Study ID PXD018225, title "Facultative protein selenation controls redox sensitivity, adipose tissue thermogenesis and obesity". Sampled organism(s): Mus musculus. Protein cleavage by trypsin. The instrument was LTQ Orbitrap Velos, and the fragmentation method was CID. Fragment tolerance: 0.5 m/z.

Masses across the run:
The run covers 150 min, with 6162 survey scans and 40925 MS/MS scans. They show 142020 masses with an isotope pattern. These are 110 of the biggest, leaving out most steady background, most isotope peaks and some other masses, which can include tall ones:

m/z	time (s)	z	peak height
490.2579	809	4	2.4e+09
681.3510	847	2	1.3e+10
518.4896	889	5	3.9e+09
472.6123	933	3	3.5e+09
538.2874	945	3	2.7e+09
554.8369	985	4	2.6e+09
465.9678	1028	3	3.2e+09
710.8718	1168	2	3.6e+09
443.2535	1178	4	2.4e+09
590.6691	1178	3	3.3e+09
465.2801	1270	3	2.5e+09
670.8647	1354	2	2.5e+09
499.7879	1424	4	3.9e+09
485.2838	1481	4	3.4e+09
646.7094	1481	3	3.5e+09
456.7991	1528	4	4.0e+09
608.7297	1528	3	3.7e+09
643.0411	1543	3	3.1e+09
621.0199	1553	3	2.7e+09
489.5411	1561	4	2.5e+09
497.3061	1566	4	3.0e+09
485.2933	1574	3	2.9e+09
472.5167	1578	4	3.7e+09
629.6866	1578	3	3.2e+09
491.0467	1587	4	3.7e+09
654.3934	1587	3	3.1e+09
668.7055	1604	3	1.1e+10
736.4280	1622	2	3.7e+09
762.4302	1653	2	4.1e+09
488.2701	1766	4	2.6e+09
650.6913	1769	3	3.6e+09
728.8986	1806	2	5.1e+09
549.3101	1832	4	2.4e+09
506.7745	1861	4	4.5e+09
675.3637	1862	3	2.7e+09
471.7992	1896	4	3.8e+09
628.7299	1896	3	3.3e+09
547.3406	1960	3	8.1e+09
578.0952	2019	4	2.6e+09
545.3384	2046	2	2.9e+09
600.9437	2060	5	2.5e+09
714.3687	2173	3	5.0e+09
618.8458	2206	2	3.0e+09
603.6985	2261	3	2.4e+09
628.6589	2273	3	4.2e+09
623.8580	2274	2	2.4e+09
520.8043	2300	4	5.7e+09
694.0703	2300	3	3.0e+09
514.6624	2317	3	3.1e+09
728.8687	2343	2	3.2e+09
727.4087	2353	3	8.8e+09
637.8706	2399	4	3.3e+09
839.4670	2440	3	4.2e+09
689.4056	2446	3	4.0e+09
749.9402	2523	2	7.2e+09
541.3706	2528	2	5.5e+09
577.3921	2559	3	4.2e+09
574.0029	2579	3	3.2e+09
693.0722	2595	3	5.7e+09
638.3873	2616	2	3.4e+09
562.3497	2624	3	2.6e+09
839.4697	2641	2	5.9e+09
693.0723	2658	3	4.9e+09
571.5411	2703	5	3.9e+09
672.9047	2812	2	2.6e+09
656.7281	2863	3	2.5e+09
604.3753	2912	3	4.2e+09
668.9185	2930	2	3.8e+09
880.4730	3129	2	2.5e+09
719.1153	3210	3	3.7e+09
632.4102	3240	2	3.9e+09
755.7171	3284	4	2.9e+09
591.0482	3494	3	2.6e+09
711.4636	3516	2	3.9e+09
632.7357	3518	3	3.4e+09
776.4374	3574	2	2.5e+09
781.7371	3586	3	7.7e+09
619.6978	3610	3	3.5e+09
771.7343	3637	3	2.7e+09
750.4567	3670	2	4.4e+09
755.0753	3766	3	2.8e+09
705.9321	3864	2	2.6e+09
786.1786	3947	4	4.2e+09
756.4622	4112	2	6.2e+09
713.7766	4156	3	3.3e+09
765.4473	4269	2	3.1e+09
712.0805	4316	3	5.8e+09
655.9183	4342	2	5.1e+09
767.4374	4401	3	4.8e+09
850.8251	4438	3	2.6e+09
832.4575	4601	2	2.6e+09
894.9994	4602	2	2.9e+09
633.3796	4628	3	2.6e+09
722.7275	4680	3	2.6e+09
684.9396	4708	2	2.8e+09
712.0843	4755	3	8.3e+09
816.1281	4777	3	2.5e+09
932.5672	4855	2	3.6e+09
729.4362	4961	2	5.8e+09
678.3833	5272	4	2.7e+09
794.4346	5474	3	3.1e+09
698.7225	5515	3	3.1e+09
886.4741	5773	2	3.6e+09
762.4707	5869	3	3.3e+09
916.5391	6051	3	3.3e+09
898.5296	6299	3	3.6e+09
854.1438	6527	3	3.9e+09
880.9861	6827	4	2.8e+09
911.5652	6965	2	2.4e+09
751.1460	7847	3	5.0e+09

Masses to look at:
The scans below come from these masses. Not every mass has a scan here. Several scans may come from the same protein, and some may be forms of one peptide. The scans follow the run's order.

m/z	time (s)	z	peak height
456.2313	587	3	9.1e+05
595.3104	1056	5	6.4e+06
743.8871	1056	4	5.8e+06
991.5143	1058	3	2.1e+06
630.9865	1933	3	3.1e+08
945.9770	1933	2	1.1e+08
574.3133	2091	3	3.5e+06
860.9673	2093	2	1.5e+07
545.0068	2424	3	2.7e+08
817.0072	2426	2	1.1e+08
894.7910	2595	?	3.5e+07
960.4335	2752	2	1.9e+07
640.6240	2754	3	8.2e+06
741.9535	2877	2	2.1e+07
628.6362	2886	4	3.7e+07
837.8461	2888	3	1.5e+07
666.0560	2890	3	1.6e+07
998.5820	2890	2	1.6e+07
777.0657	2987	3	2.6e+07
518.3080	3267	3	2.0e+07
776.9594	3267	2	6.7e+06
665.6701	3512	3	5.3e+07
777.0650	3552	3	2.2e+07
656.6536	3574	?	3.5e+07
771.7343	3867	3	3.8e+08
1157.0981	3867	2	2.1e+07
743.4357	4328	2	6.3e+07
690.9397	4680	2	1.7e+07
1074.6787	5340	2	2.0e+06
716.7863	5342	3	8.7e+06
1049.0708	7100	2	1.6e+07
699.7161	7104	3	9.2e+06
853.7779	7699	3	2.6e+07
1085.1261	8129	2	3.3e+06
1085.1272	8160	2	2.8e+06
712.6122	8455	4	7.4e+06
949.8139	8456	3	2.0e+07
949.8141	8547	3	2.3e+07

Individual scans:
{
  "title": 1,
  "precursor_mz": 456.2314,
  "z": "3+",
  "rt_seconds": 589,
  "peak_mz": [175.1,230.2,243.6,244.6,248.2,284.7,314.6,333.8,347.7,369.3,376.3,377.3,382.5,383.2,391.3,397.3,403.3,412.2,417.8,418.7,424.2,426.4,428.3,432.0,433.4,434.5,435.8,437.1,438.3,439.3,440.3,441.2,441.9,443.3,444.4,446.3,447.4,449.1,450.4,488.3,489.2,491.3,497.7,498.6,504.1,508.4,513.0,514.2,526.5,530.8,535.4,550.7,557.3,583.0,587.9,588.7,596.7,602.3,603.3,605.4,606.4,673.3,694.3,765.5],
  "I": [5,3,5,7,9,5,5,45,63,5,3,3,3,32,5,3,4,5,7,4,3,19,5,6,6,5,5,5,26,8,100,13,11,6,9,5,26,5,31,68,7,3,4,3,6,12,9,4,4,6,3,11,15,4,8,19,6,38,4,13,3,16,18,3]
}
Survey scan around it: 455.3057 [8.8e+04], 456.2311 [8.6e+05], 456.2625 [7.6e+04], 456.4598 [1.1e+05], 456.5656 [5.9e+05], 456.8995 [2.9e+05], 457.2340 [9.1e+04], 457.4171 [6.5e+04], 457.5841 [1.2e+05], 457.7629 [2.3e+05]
Matches:
#1 (+229.16)-VC(+125.05)HANPSER (confidence 99%)
From: Coatomer subunit beta (Copb1, Q9JIF7)
Matched peaks:
175.1	y1
488.3	y4
244.6	y4²⁺
602.3	y5
673.3	y6
557.3	b2
694.3	b3
347.7	b3²⁺
765.5	b4
383.2	b4²⁺
440.3	b5²⁺
450.4	p-H2O³⁺
489.2	y4 13C
603.3	y5 13C

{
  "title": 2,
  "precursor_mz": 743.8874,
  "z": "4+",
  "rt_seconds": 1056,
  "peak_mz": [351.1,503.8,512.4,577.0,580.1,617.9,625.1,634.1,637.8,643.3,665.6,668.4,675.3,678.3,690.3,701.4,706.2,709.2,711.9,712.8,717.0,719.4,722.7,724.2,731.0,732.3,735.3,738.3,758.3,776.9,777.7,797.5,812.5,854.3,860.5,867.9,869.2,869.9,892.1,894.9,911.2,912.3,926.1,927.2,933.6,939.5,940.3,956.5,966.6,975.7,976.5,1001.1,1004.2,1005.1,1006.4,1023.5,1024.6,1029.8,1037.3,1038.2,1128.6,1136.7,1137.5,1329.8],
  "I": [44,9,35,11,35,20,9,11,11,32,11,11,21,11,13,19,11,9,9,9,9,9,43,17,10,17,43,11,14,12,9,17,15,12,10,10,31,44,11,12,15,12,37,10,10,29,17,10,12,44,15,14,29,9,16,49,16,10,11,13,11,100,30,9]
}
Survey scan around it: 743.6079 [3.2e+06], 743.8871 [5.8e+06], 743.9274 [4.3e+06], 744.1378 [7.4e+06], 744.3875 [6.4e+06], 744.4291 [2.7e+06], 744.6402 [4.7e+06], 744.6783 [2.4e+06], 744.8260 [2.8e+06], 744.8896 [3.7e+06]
Matches:
#1 (+229.16)-AREDHQGENLDENLVPVAAAEGRPR (confidence 99%)
From: E3 ubiquitin-protein ligase AMFR (Amfr, Q9R049)
Matched peaks:
675.3	y13²⁺
797.5	y15²⁺
854.3	y16²⁺
911.2	y17²⁺
1004.2	y19²⁺
1136.7	y21²⁺
758.3	y21³⁺
701.4	b4
351.1	b4²⁺
577.0	b8²⁺
690.3	b10²⁺
812.5	b12²⁺
869.9	b13²⁺
580.1	b13³⁺
926.1	b14²⁺
933.6	b24³⁺
668.4	y6-NH3
738.3	y7-H2O
860.5	b13-H2O²⁺
512.4	b7²⁺ or y10²⁺
975.7	y18²⁺ or b15²⁺
1023.5	y10 or b7

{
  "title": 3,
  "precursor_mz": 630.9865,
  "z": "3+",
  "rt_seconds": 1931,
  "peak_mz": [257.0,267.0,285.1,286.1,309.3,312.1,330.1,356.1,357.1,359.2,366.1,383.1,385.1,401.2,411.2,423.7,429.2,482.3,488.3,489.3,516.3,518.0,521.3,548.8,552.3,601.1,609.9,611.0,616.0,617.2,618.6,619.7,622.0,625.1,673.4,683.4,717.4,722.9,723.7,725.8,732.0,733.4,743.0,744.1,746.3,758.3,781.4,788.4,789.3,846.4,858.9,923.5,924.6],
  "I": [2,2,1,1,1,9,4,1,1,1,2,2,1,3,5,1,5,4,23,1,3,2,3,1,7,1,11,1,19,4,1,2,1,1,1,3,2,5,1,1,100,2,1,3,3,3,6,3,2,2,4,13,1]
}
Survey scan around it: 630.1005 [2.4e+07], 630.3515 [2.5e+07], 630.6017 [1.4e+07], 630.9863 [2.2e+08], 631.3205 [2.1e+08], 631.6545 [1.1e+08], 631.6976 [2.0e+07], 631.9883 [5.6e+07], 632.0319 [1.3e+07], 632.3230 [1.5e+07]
Matches:
#1 C(+125.05)TVPFDK(+229.16)ETGFHR (confidence 99%)
From: SRA stem-loop-interacting RNA-binding protein, mitochondrial (Slirp, Q9D8T7)
Matched peaks:
312.1	y2
516.3	y4
617.2	y5
746.3	y6
552.3	y7²⁺
609.9	y8²⁺
683.4	y9²⁺
732.0	y10²⁺
488.3	y10³⁺
330.1	b2
429.2	b3
788.4	b6
858.9	b12²⁺
722.9	y10-H2O²⁺
411.2	b3-H2O
789.3	b6 13C

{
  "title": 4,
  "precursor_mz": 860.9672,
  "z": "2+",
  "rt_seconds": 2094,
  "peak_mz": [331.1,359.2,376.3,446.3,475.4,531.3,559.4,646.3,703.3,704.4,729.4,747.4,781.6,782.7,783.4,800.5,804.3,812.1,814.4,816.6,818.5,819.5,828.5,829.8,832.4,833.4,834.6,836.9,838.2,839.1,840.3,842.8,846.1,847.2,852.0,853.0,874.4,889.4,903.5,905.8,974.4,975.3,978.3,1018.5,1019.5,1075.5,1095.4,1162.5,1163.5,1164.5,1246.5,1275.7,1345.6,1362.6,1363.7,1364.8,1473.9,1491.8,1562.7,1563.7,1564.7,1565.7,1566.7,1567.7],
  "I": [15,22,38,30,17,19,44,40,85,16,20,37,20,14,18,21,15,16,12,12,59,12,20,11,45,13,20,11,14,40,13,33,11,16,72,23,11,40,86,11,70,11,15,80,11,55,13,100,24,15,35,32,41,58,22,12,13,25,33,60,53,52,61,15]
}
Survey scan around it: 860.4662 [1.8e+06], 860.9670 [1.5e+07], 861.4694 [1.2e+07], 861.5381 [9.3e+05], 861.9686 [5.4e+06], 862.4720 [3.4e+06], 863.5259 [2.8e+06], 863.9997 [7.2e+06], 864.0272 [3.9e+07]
Matches:
#1 (+229.16)-ESLSTAAEC(+125.05)VK(+229.16) (confidence 99%)
From: Exocyst complex component 8 (Exoc8, Q6PGF7)
Matched peaks:
376.3	y1
475.4	y2
703.3	y3
832.4	y4
903.5	y5
974.4	y6
1075.5	y7
1162.5	y8
1275.7	y9
1362.6	y10
359.2	b1
446.3	b2
559.4	b3
646.3	b4
747.4	b5
818.5	b6
889.4	b7
1018.5	b8
1246.5	b9
1345.6	b10
814.4	y4-H2O
729.4	b5-H2O
800.5	b6-H2O
331.1	a1
531.3	a3
852.0	p-H2O²⁺
704.4	y3 13C
819.5	b6 13C
833.4	y4 13C
975.3	y6 13C
1019.5	b8 13C
1163.5	y8 13C
1363.7	y10 13C

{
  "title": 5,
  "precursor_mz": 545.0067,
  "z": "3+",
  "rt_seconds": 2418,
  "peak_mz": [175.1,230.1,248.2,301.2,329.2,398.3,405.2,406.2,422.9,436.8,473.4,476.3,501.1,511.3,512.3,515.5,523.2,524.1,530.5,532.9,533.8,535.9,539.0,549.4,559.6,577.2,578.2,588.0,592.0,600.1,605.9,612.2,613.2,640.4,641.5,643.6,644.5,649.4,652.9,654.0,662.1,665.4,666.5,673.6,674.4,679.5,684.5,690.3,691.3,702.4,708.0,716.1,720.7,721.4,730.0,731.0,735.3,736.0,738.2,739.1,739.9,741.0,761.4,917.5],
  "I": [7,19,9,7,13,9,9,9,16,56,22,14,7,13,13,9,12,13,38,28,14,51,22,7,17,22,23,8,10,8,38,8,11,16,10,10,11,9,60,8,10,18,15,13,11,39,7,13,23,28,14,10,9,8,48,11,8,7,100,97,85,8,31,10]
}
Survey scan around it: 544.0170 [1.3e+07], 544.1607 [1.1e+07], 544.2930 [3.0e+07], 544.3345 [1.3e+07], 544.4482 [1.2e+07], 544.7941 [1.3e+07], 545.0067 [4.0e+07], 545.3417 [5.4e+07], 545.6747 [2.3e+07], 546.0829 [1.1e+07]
Matches:
#1 (+229.16)-VWK(+229.16)PQLFTR (confidence 99%)
From: Large ribosomal subunit protein bL28m (Mrpl28, Q9D1B9)
Matched peaks:
175.1	y1
422.9	y3
535.9	y4
559.6	y7²⁺
652.9	y8²⁺
436.8	b3²⁺
549.4	b5²⁺
605.9	b6²⁺
679.5	b7²⁺
730.0	b8²⁺
539.0	p-H2O³⁺

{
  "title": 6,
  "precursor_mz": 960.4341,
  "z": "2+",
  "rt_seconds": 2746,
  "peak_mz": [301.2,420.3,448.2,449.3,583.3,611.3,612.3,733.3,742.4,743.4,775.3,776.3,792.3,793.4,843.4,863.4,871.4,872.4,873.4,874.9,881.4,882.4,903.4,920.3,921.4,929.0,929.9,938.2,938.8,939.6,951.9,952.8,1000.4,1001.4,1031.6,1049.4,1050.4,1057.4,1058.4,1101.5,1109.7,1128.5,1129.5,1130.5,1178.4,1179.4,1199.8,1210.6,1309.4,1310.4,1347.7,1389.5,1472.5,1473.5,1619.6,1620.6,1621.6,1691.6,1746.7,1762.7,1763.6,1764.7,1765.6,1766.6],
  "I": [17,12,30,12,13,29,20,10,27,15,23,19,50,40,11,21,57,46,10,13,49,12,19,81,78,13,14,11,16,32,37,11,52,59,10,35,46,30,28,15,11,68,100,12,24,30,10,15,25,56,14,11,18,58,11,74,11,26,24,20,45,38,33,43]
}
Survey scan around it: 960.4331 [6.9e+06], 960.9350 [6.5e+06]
Matches:
#1 (+229.16)-AFYMEEGAPYC(+125.05)ER (confidence 99%)
From: PDZ and LIM domain protein 7 (Pdlim7, Q3TJD7)
Matched peaks:
792.3	y5
863.4	y6
920.3	y7
1049.4	y8
1178.4	y9
1309.4	y10
1472.5	y11
1619.6	y12
301.2	b1
448.2	b2
611.3	b3
742.4	b4
871.4	b5
1000.4	b6
1057.4	b7
1128.5	b8
775.3	y5-NH3
903.4	y7-NH3
420.3	a2
583.3	a3
843.4	a5
449.3	b2 13C
743.4	b4 13C

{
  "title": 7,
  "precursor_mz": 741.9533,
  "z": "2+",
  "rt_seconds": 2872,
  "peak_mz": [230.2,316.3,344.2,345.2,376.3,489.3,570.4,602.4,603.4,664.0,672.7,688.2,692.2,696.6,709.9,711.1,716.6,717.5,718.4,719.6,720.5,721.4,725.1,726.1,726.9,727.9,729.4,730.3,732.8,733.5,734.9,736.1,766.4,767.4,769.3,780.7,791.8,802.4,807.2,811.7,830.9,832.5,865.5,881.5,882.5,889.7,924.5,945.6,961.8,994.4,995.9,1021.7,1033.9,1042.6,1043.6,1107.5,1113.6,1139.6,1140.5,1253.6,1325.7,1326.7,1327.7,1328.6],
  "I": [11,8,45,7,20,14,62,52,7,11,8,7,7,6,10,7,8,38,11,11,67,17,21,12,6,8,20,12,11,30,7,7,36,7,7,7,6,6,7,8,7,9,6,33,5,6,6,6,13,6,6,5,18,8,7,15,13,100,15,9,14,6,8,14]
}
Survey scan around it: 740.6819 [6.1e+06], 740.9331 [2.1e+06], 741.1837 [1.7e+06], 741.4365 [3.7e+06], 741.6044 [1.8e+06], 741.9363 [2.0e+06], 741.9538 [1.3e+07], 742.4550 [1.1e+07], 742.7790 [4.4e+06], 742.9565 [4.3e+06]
Matches:
#1 (+229.16)-NPPIDDLIK(+229.16) (confidence 99%)
From: Importin subunit alpha-3 (Kpna4, O35343) (or a close relative)
Matched peaks:
376.3	y1
489.3	y2
602.4	y3
717.5	y4
832.5	y5
945.6	y6
1042.6	y7
1139.6	y8
570.4	y8²⁺
344.2	b1
766.4	b5
881.5	b6
994.4	b7
1107.5	b8
316.3	a1
732.8	p-H2O²⁺
603.4	y3 13C
718.4	y4 13C
767.4	b5 13C
882.5	b6 13C
1043.6	y7 13C
1140.5	y8 13C

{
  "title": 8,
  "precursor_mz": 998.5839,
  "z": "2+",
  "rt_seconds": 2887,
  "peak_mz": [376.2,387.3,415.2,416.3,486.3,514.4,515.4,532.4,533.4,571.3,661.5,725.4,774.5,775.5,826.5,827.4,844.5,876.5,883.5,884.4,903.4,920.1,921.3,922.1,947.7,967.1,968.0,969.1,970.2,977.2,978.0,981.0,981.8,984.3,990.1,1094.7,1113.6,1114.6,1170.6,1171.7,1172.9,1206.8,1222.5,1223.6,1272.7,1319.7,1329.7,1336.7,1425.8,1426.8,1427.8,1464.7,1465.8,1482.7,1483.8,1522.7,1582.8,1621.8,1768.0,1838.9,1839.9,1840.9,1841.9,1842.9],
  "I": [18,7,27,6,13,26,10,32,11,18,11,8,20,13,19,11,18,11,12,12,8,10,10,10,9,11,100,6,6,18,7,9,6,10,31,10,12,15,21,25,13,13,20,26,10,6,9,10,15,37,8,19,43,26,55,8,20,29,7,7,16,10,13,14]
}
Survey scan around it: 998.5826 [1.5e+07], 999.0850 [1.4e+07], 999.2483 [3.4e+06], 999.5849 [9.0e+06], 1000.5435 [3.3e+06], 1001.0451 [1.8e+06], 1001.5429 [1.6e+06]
Matches:
#1 (+229.16)-GQVGPGTGPLELEGVK(+229.16) (confidence 99%)
From: Vasorin (Vasn, Q9CZT5)
Matched peaks:
376.2	y1
532.4	y3
661.5	y4
774.5	y5
903.4	y6
1113.6	y8
1170.6	y9
1425.8	y12
1482.7	y13
415.2	b2
571.3	b4
725.4	b6
826.5	b7
883.5	b8
1222.5	b11
1464.7	b13
1465.8	y13-NH3
387.3	a2
486.3	a3
514.4	b3 or y3-H2O
416.3	b2 13C
533.4	y3 13C
827.4	b7 13C

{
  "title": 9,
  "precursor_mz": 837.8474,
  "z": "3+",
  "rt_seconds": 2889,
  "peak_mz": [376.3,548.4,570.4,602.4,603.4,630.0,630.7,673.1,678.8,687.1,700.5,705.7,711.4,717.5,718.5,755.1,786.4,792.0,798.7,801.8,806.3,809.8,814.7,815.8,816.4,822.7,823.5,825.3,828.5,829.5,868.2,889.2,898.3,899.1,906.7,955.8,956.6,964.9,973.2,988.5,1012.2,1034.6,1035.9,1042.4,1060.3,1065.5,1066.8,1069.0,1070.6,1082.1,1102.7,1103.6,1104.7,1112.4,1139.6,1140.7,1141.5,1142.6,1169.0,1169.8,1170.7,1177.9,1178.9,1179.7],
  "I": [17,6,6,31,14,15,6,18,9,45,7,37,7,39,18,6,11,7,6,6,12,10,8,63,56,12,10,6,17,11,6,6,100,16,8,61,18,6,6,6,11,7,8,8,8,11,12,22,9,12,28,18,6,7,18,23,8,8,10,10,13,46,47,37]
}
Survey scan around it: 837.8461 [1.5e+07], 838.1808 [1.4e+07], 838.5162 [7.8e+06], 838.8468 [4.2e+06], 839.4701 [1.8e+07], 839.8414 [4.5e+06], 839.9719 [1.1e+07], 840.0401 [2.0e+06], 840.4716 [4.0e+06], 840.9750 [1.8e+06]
Against scan 7, this peptide measures about 1028.63 Da heavier. The peaks in common include that scan's y1, y3, y4, y8 and y8²⁺.
Matches:
#1 (+229.16)-K(+229.16)LLSSDRNPPIDDLIK(+229.16) (confidence 99%)
From: Importin subunit alpha-3 (Kpna4, O35343) (or a close relative)
Matched peaks:
376.3	y1
602.4	y3
717.5	y4
1139.6	y8
570.4	y8²⁺
705.7	y10²⁺
806.3	y12²⁺
906.7	y14²⁺
1102.7	b6
630.0	b7²⁺
687.1	b8²⁺
898.3	b12²⁺
955.8	b13²⁺
1012.2	b14²⁺
1069.0	b15²⁺
889.2	b12-H2O²⁺
603.4	y3 13C
718.5	y4 13C
1103.6	b6 13C

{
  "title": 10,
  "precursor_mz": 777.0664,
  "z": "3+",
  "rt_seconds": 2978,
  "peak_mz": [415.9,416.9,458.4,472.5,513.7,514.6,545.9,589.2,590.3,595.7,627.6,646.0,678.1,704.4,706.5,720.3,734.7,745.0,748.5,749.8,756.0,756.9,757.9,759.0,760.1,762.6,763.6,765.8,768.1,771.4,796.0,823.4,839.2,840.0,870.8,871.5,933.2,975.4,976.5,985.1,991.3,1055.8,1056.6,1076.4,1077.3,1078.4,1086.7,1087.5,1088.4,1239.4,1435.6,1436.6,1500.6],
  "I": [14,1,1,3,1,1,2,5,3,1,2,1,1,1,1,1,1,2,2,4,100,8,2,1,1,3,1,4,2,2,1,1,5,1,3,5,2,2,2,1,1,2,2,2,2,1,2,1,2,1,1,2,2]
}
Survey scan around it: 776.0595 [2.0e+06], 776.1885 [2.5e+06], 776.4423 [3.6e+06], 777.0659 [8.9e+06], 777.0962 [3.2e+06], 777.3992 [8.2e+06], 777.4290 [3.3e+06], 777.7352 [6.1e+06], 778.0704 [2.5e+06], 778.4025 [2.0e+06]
Matches:
#1 (+229.16)-K(+229.16)GADIM(+15.99)YTGTLDC(+125.05)WR (confidence 99%)
From: ADP/ATP translocase 1 (Slc25a4, P48962)
Matched peaks:
589.2	y3
415.9	b4²⁺
472.5	b5²⁺
545.9	b6²⁺
870.8	b12²⁺

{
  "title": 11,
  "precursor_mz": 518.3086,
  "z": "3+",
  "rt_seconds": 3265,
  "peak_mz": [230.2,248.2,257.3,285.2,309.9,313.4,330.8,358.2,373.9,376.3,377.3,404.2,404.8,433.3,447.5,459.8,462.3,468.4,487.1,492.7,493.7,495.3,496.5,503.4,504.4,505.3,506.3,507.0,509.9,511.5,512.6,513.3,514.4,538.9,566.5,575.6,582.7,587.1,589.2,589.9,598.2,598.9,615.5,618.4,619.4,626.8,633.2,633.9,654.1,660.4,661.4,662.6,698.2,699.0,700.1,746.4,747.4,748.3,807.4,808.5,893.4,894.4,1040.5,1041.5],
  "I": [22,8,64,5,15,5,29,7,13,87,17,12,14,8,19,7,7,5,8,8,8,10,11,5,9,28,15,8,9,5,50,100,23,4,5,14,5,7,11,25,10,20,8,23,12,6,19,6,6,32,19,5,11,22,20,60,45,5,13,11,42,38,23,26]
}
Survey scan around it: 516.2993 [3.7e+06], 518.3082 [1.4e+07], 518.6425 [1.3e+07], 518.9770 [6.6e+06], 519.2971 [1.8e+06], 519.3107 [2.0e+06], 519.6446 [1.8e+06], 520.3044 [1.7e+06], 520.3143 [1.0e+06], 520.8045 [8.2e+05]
Matches:
#1 (+229.16)-QFLQFFHK(+229.16) (confidence 99%)
From: Calcium uniporter regulatory subunit MCUb, mitochondrial (Mcub, Q810S1)
Matched peaks:
376.3	y1
513.3	y2
257.3	y2²⁺
660.4	y3
330.8	y3²⁺
807.4	y4
404.2	y4²⁺
468.4	y5²⁺
598.2	y7²⁺
505.3	b2
618.4	b3
746.4	b4
373.9	b4²⁺
893.4	b5
447.5	b5²⁺
1040.5	b6
589.2	b7²⁺
495.3	y2-H2O
512.6	p-H2O³⁺
377.3	y1 13C
514.4	y2 13C
619.4	b3 13C

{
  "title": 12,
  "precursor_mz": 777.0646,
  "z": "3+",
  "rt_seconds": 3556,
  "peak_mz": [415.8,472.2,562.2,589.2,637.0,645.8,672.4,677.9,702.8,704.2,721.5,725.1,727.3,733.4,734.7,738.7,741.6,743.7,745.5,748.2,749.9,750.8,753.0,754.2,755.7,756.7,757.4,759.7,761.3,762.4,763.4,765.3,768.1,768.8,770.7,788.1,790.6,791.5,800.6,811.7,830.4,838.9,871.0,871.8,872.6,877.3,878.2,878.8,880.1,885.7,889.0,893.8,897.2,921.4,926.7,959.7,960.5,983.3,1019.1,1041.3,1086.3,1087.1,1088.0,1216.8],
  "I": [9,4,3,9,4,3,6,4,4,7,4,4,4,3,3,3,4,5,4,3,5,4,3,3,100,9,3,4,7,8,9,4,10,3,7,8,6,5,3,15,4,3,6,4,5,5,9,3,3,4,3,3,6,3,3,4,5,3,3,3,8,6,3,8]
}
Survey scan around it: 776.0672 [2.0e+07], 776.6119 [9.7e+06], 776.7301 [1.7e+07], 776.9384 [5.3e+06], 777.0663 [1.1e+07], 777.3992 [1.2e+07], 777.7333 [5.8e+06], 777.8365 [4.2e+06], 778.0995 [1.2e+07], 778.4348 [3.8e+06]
Matches:
#1 (+229.16)-K(+229.16)GADIM(+15.99)YTGTLDC(+125.05)WR (confidence 90%)
From: ADP/ATP translocase 1 (Slc25a4, P48962)
Matched peaks:
589.2	y3
704.2	y4
830.4	b4
415.8	b4²⁺

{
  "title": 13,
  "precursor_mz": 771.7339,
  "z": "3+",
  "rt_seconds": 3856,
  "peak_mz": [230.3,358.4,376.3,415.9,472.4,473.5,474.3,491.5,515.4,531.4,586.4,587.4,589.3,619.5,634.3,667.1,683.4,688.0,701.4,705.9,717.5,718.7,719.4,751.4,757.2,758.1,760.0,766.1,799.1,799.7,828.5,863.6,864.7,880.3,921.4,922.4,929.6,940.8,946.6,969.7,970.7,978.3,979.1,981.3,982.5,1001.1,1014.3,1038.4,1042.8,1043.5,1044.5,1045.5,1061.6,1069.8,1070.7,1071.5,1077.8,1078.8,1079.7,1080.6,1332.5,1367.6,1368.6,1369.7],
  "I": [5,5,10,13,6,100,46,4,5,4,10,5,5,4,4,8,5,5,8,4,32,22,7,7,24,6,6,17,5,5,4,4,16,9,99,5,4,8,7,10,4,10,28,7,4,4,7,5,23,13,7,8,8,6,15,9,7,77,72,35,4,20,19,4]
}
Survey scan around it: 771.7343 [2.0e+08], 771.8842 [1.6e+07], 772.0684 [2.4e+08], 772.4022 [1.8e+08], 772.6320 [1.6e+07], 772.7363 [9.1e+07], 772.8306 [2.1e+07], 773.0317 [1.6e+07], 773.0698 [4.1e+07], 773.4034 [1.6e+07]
Matches:
#1 (+229.16)-GADIMYTGTLDC(+125.05)WRK(+229.16) (confidence 99%)
From: ADP/ATP translocase 1 (Slc25a4, P48962)
Matched peaks:
376.3	y1
946.6	y4
1061.6	y5
531.4	y5²⁺
667.1	y8²⁺
864.7	y11²⁺
921.4	y12²⁺
978.3	y13²⁺
1014.3	y14²⁺
473.5	b3
586.4	b4
880.3	b6
491.5	b7²⁺
1038.4	b8
1367.6	b11
515.4	y2-NH3
701.4	y3-NH3
929.6	y4-NH3
1043.5	y5-H2O
717.5	b5 or y9²⁺
969.7	b14²⁺ or y13-H2O²⁺
766.1	p-H2O³⁺
587.4	b4 13C
1368.6	b11 13C

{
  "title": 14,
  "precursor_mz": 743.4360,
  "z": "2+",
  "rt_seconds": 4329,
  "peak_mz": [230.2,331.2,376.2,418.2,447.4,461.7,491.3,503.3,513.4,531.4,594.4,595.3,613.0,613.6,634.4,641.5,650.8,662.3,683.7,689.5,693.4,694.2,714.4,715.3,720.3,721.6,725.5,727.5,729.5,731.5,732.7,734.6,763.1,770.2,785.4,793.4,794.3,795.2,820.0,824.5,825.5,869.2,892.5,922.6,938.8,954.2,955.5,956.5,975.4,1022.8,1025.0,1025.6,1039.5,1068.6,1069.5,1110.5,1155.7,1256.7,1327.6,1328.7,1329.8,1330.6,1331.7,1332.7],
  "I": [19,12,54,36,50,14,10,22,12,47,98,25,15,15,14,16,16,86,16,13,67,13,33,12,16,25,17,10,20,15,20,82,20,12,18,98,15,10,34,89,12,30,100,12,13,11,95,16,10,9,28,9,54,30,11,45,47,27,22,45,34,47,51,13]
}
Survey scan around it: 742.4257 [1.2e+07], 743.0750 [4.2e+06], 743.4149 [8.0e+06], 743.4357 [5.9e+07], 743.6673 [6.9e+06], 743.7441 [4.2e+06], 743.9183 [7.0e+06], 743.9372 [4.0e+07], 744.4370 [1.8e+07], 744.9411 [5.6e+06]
Matches:
#1 (+229.16)-TSLMMVFAK(+229.16) (confidence 99%)
From: Rho-related GTP-binding protein RhoD (Rhod, P97348)
Matched peaks:
376.2	y1
447.4	y2
594.4	y3
693.4	y4
824.5	y5
955.5	y6
1068.6	y7
1155.7	y8
331.2	b1
418.2	b2
531.4	b3
662.3	b4
793.4	b5
892.5	b6
1039.5	b7
1110.5	b8
513.4	b3-H2O
503.3	a3
634.4	a4
734.6	p-H2O²⁺
595.3	y3 13C
694.2	y4 13C
794.3	b5 13C
825.5	y5 13C
956.5	y6 13C
1069.5	y7 13C

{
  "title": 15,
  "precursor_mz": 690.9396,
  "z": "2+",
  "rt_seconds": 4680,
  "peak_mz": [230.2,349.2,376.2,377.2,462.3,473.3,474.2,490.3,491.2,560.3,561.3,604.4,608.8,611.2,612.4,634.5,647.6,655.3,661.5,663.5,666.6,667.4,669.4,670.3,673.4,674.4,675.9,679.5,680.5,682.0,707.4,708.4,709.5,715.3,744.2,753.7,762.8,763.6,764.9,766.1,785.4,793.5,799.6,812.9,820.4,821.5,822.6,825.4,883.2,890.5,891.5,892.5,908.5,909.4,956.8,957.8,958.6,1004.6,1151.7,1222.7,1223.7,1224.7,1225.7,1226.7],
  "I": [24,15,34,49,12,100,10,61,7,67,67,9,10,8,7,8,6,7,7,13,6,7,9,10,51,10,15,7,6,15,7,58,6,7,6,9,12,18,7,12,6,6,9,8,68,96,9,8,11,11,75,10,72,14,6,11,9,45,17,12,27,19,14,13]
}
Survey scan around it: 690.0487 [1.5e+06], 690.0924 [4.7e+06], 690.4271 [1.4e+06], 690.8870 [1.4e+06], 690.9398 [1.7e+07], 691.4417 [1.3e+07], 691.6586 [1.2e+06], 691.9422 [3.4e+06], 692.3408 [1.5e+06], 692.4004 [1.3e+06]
Matches:
#1 (+229.16)-FIAFLSPK(+229.16) (confidence 99%)
From: Protein RER1 (Rer1, Q9CQU3)
Matched peaks:
376.2	y1
473.3	y2
560.3	y3
673.4	y4
820.4	y5
891.5	y6
1004.6	y7
377.2	b1
490.3	b2
561.3	b3
708.4	b4
821.5	b5
908.5	b6
655.3	y4-H2O
890.5	b6-H2O
349.2	a1
462.3	a2
793.5	a5
682.0	p-H2O²⁺
474.2	y2 13C
491.2	b2 13C
674.4	y4 13C
709.5	b4 13C
822.6	b5 13C
892.5	y6 13C
909.4	b6 13C

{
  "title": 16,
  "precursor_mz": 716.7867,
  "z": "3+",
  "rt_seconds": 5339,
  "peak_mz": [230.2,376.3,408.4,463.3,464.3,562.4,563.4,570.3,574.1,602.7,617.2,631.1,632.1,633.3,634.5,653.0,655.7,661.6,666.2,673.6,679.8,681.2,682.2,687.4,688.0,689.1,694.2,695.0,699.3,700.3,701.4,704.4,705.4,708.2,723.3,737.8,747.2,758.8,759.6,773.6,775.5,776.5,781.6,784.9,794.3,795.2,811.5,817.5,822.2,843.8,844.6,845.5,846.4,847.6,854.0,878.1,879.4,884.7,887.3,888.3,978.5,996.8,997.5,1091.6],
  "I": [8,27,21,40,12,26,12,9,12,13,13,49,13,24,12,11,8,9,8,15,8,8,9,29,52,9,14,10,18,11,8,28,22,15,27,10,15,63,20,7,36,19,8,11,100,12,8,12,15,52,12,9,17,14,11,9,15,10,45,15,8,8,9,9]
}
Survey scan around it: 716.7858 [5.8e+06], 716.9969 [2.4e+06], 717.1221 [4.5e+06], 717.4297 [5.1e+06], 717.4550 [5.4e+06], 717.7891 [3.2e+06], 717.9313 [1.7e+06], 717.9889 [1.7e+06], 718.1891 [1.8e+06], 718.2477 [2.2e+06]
Matches:
#1 (+229.16)-LK(+229.16)DFLAGGIAAAVSK(+229.16) (confidence 99%)
From: ADP/ATP translocase 1 (Slc25a4, P48962)
Matched peaks:
376.3	y1
463.3	y2
562.4	y3
633.3	y4
704.4	y5
775.5	y6
408.4	b3²⁺
574.1	b6²⁺
631.1	b8²⁺
758.8	b11²⁺
794.3	b12²⁺
843.8	b13²⁺
887.3	b14²⁺
878.1	b14-H2O²⁺
602.7	y14³⁺ or b7²⁺
687.4	b9²⁺ or y5-NH3
464.3	y2 13C
563.4	y3 13C
634.5	y4 13C
776.5	y6 13C

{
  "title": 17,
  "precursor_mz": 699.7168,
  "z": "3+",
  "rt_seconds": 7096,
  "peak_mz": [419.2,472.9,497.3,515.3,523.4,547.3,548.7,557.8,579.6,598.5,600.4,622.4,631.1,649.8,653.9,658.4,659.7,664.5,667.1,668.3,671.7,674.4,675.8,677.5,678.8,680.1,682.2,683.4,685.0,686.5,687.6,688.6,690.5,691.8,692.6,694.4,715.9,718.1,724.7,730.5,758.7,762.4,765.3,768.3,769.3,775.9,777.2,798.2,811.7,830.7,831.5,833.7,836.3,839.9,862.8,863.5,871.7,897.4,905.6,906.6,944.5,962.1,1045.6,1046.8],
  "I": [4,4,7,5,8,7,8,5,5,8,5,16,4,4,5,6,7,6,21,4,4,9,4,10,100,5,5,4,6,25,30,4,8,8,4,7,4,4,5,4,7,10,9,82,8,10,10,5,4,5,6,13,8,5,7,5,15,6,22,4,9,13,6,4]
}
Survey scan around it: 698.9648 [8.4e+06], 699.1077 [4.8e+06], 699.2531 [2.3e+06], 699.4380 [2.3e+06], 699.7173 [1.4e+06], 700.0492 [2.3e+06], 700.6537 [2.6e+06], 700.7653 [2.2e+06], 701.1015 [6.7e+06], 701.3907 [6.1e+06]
Matches:
#1 (+229.16)-ILDPYITSEAAFQMLR (confidence 90%)
From: Type 2 lactosamine alpha-2,3-sialyltransferase (St3gal6, Q8VIB3)
Matched peaks:
419.2	y3
547.3	y4
694.4	y5
765.3	y6
836.3	y7
831.5	b5
944.5	b6
1045.6	b7
523.4	b7²⁺
667.1	b10²⁺
775.9	b12²⁺
905.6	b14²⁺
962.1	b15²⁺
622.4	b9-H2O²⁺
1046.8	b7 13C

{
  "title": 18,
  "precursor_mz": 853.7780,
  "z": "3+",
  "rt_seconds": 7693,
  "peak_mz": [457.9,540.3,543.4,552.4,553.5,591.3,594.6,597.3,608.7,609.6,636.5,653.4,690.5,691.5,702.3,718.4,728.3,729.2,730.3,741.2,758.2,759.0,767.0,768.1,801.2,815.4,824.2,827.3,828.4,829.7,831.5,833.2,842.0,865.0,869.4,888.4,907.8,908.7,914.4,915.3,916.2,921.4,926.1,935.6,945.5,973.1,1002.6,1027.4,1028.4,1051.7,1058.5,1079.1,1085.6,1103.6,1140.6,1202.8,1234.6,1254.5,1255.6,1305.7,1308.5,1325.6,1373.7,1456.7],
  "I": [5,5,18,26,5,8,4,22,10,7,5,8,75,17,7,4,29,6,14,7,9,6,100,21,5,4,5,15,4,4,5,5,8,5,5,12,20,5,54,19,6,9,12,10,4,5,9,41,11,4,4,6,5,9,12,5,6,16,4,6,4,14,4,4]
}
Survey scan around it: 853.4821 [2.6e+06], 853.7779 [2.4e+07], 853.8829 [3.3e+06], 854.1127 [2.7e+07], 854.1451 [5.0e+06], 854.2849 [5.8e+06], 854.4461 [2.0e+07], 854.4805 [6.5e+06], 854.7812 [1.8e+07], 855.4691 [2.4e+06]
Matches:
#1 (+229.16)-TLFVPTNTMANLISVMGHC(+125.05)R (confidence 99%)
From: L-threonine aldolase (Tha1, Q6XPS7)
Matched peaks:
540.3	y3
597.3	y4
728.3	y5
827.3	y6
914.4	y7
1027.4	y8
1140.6	y9
1254.5	y10
1325.6	y11
1456.7	y12
935.6	y16²⁺
1058.5	y18²⁺
591.3	b3
690.5	b4
888.4	b6
1002.6	b7
1103.6	b8
1234.6	b9
1305.7	b10
653.4	b10²⁺
767.0	b12²⁺
1079.1	b18²⁺
1085.6	b8-H2O
758.2	b12-H2O²⁺
973.1	b16-H2O²⁺
691.5	b4 13C
729.2	y5 13C
828.4	y6 13C
915.3	y7 13C
1028.4	y8 13C
1255.6	y10 13C

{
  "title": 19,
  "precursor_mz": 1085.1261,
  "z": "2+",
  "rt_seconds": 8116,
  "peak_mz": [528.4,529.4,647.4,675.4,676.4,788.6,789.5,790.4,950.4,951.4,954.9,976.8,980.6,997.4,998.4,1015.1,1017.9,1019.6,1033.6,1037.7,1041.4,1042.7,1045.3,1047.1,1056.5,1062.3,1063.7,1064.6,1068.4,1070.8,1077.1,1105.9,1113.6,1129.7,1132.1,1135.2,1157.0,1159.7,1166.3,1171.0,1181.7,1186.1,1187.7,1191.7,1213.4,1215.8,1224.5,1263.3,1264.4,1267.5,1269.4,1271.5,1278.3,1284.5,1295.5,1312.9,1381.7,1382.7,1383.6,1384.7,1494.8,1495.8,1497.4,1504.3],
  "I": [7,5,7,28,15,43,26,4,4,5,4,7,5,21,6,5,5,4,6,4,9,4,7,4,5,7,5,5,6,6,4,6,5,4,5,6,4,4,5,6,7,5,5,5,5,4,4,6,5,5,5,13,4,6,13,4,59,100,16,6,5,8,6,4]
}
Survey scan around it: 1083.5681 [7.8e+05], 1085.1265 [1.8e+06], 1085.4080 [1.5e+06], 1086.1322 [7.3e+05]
Matches:
#1 (+229.16)-LANFIPWGPASIQVALSR (confidence 90%)
From: Tubulin gamma-1 chain (Tubg1, P83887) (or a close relative)
Matched peaks:
1041.4	y10
1381.7	y13
1494.8	y14
675.4	b4
788.6	b5
1267.5	y12-NH3
647.4	a4
676.4	b4 13C
789.5	b5 13C

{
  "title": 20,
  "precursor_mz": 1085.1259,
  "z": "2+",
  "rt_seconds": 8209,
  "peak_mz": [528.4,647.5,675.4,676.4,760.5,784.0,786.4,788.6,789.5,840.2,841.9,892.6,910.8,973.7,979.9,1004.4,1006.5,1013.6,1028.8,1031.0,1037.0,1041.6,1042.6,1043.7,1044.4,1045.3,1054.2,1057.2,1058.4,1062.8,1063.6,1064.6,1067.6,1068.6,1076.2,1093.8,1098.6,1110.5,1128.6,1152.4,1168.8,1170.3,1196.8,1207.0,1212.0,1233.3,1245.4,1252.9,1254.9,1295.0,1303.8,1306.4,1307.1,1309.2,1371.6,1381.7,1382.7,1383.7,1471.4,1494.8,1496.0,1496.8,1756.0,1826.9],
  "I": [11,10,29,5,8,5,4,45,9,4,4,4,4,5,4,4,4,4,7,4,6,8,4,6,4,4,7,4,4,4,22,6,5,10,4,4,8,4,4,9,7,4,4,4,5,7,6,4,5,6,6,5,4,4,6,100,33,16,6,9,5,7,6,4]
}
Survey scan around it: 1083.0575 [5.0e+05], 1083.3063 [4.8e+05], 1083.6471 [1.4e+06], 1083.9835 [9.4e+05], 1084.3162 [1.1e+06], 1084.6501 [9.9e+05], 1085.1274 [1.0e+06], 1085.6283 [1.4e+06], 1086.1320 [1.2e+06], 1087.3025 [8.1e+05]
The same precursor as scan 19, but 2 min later. Shared peaks include that scan's b4, b5, y10, y13 and y14.
Matches:
#1 (+229.16)-LANFIPWGPASIQVALSR (confidence 99%)
From: Tubulin gamma-1 chain (Tubg1, P83887) (or a close relative)
Matched peaks:
786.4	y7
1041.6	y10
1098.6	y11
1381.7	y13
1494.8	y14
1756.0	y16
1826.9	y17
528.4	b3
675.4	b4
788.6	b5
1128.6	b8
1496.8	b12
1110.5	b8-H2O
647.5	a4
760.5	a5
1043.7	a7
1076.2	p-H2O²⁺
676.4	b4 13C
789.5	b5 13C
1042.6	y10 13C
1382.7	y13 13C

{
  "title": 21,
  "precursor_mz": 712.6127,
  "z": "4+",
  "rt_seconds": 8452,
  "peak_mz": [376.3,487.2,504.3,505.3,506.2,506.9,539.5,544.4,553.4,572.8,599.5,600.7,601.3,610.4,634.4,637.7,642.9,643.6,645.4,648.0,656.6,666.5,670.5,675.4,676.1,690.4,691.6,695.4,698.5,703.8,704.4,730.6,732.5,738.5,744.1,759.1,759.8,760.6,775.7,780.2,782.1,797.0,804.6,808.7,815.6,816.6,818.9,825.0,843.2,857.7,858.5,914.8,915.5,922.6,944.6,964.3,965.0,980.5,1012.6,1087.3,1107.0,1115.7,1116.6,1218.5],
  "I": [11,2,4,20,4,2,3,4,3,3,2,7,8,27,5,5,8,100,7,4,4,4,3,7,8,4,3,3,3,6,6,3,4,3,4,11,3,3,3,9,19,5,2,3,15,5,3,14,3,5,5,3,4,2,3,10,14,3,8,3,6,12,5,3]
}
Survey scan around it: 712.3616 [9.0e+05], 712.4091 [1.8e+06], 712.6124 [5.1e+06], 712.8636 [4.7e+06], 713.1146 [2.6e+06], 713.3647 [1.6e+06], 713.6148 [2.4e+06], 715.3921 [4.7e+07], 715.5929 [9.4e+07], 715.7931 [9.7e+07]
Matches:
#1 (+229.16)-MAEDQAETIANLIEEC(+125.05)GGLEK(+229.16) (confidence 99%)
From: Importin subunit alpha-3 (Kpna4, O35343)
Matched peaks:
376.3	y1
505.3	y2
675.4	y4
732.5	y5
780.2	y11²⁺
922.6	y14²⁺
676.1	b4
759.1	b12²⁺
1115.7	b18²⁺
487.2	y2-H2O
815.6	y12²⁺ or b13²⁺
506.2	y2 13C

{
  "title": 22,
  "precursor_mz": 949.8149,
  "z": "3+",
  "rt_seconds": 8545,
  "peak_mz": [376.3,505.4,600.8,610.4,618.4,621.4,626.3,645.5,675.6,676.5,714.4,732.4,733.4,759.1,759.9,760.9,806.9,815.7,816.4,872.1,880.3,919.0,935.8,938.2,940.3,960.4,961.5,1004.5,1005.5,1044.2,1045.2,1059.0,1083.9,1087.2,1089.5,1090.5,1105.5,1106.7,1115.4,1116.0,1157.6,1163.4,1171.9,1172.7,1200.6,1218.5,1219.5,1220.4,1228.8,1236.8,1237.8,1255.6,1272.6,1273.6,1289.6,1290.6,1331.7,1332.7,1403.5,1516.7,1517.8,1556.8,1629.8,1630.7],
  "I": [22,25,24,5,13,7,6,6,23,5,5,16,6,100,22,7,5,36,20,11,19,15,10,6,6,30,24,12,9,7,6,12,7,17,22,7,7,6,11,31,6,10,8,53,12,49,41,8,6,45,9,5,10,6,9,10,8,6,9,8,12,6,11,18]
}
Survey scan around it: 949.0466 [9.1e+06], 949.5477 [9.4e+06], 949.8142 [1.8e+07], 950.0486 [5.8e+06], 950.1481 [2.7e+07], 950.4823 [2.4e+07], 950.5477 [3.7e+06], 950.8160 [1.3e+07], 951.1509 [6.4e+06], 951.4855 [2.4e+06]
Same neutral mass as scan 21, in a different charge state, but 2 min later. Shared peaks include scan 21's b12²⁺, b18²⁺, y1, y2, y4 and y5.
Matches:
#1 (+229.16)-MAEDQAETIANLIEEC(+125.05)GGLEK(+229.16) (confidence 99%)
From: Importin subunit alpha-3 (Kpna4, O35343)
Matched peaks:
376.3	y1
505.4	y2
618.4	y3
675.6	y4
732.4	y5
960.4	y6
1089.5	y7
1331.7	y9
872.1	y13²⁺
1004.5	b7
1105.5	b8
1289.6	b10
645.5	b10²⁺
1403.5	b11
1516.7	b12
759.1	b12²⁺
880.3	b14²⁺
1059.0	b16²⁺
1116.0	b18²⁺
1236.8	b20²⁺
1272.6	b10-NH3
1106.7	b18-H2O²⁺
815.7	y12²⁺ or b13²⁺
1200.6	b9-H2O or y8-H2O
1218.5	y8 or b9
1629.8	y12 or b13
733.4	y5 13C
1005.5	b7 13C
1090.5	y7 13C
1273.6	b10-NH3 13C
1332.7	y9 13C

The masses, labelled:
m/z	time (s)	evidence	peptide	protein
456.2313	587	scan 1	(+229.16)-VC(+125.05)HANPSER	Copb1
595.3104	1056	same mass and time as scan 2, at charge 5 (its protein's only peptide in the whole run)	(+229.16)-AREDHQGENLDENLVPVAAAEGRPR	Amfr (rests on one peptide)
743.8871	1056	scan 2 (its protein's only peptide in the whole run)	(+229.16)-AREDHQGENLDENLVPVAAAEGRPR	Amfr (rests on one peptide)
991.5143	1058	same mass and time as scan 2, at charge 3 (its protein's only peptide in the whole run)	(+229.16)-AREDHQGENLDENLVPVAAAEGRPR	Amfr (rests on one peptide)
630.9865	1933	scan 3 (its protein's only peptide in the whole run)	C(+125.05)TVPFDK(+229.16)ETGFHR	Slirp (rests on one peptide)
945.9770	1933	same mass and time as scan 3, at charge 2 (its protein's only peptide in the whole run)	C(+125.05)TVPFDK(+229.16)ETGFHR	Slirp (rests on one peptide)
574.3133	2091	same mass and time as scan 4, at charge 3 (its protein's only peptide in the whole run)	(+229.16)-ESLSTAAEC(+125.05)VK(+229.16)	Exoc8 (rests on one peptide)
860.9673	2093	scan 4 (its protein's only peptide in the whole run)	(+229.16)-ESLSTAAEC(+125.05)VK(+229.16)	Exoc8 (rests on one peptide)
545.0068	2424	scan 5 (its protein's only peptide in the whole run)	(+229.16)-VWK(+229.16)PQLFTR	Mrpl28 (rests on one peptide)
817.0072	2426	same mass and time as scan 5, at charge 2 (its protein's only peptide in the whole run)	(+229.16)-VWK(+229.16)PQLFTR	Mrpl28 (rests on one peptide)
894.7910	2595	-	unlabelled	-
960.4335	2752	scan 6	(+229.16)-AFYMEEGAPYC(+125.05)ER	Pdlim7
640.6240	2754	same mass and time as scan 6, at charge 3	(+229.16)-AFYMEEGAPYC(+125.05)ER	Pdlim7
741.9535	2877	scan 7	(+229.16)-NPPIDDLIK(+229.16)	Kpna4 (or a close relative)
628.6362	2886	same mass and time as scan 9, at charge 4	(+229.16)-K(+229.16)LLSSDRNPPIDDLIK(+229.16)	Kpna4 (or a close relative)
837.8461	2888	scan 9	(+229.16)-K(+229.16)LLSSDRNPPIDDLIK(+229.16)	Kpna4 (or a close relative)
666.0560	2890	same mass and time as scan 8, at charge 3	(+229.16)-GQVGPGTGPLELEGVK(+229.16)	Vasn
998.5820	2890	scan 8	(+229.16)-GQVGPGTGPLELEGVK(+229.16)	Vasn
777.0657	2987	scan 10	(+229.16)-K(+229.16)GADIM(+15.99)YTGTLDC(+125.05)WR	Slc25a4
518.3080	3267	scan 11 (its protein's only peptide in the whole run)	(+229.16)-QFLQFFHK(+229.16)	Mcub (rests on one peptide)
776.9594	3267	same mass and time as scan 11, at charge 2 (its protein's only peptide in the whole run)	(+229.16)-QFLQFFHK(+229.16)	Mcub (rests on one peptide)
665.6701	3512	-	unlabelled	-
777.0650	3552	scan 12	(+229.16)-K(+229.16)GADIM(+15.99)YTGTLDC(+125.05)WR	Slc25a4
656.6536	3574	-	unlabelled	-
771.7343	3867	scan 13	(+229.16)-GADIMYTGTLDC(+125.05)WRK(+229.16)	Slc25a4
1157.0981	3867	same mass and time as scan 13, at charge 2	(+229.16)-GADIMYTGTLDC(+125.05)WRK(+229.16)	Slc25a4
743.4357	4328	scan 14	(+229.16)-TSLMMVFAK(+229.16)	Rhod
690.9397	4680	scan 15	(+229.16)-FIAFLSPK(+229.16)	Rer1
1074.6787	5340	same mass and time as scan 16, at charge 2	(+229.16)-LK(+229.16)DFLAGGIAAAVSK(+229.16)	Slc25a4
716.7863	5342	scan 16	(+229.16)-LK(+229.16)DFLAGGIAAAVSK(+229.16)	Slc25a4
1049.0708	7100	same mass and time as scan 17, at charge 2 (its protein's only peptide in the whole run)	(+229.16)-ILDPYITSEAAFQMLR	St3gal6 (rests on one peptide)
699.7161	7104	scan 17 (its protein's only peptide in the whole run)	(+229.16)-ILDPYITSEAAFQMLR	St3gal6 (rests on one peptide)
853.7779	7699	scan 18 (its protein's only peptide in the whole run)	(+229.16)-TLFVPTNTMANLISVMGHC(+125.05)R	Tha1 (rests on one peptide)
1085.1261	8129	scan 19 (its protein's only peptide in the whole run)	(+229.16)-LANFIPWGPASIQVALSR	Tubg1 (or a close relative) (rests on one peptide)
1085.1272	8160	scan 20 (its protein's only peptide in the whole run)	(+229.16)-LANFIPWGPASIQVALSR	Tubg1 (or a close relative) (rests on one peptide)
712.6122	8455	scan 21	(+229.16)-MAEDQAETIANLIEEC(+125.05)GGLEK(+229.16)	Kpna4
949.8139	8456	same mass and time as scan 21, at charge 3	(+229.16)-MAEDQAETIANLIEEC(+125.05)GGLEK(+229.16)	Kpna4
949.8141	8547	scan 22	(+229.16)-MAEDQAETIANLIEEC(+125.05)GGLEK(+229.16)	Kpna4

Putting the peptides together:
- Scans 7, 9, 21 and 22: 3 peptides of Importin subunit alpha-3 (Kpna4, O35343). These scans cover residues 97-112 and 441-461 of its 521 residues. 2 of the peptides could also come from a close relative.
- Scans 10, 12, 13 and 16: 3 peptides of ADP/ATP translocase 1 (Slc25a4, P48962). These scans cover residues 9-23 and 245-260 of its 298 residues.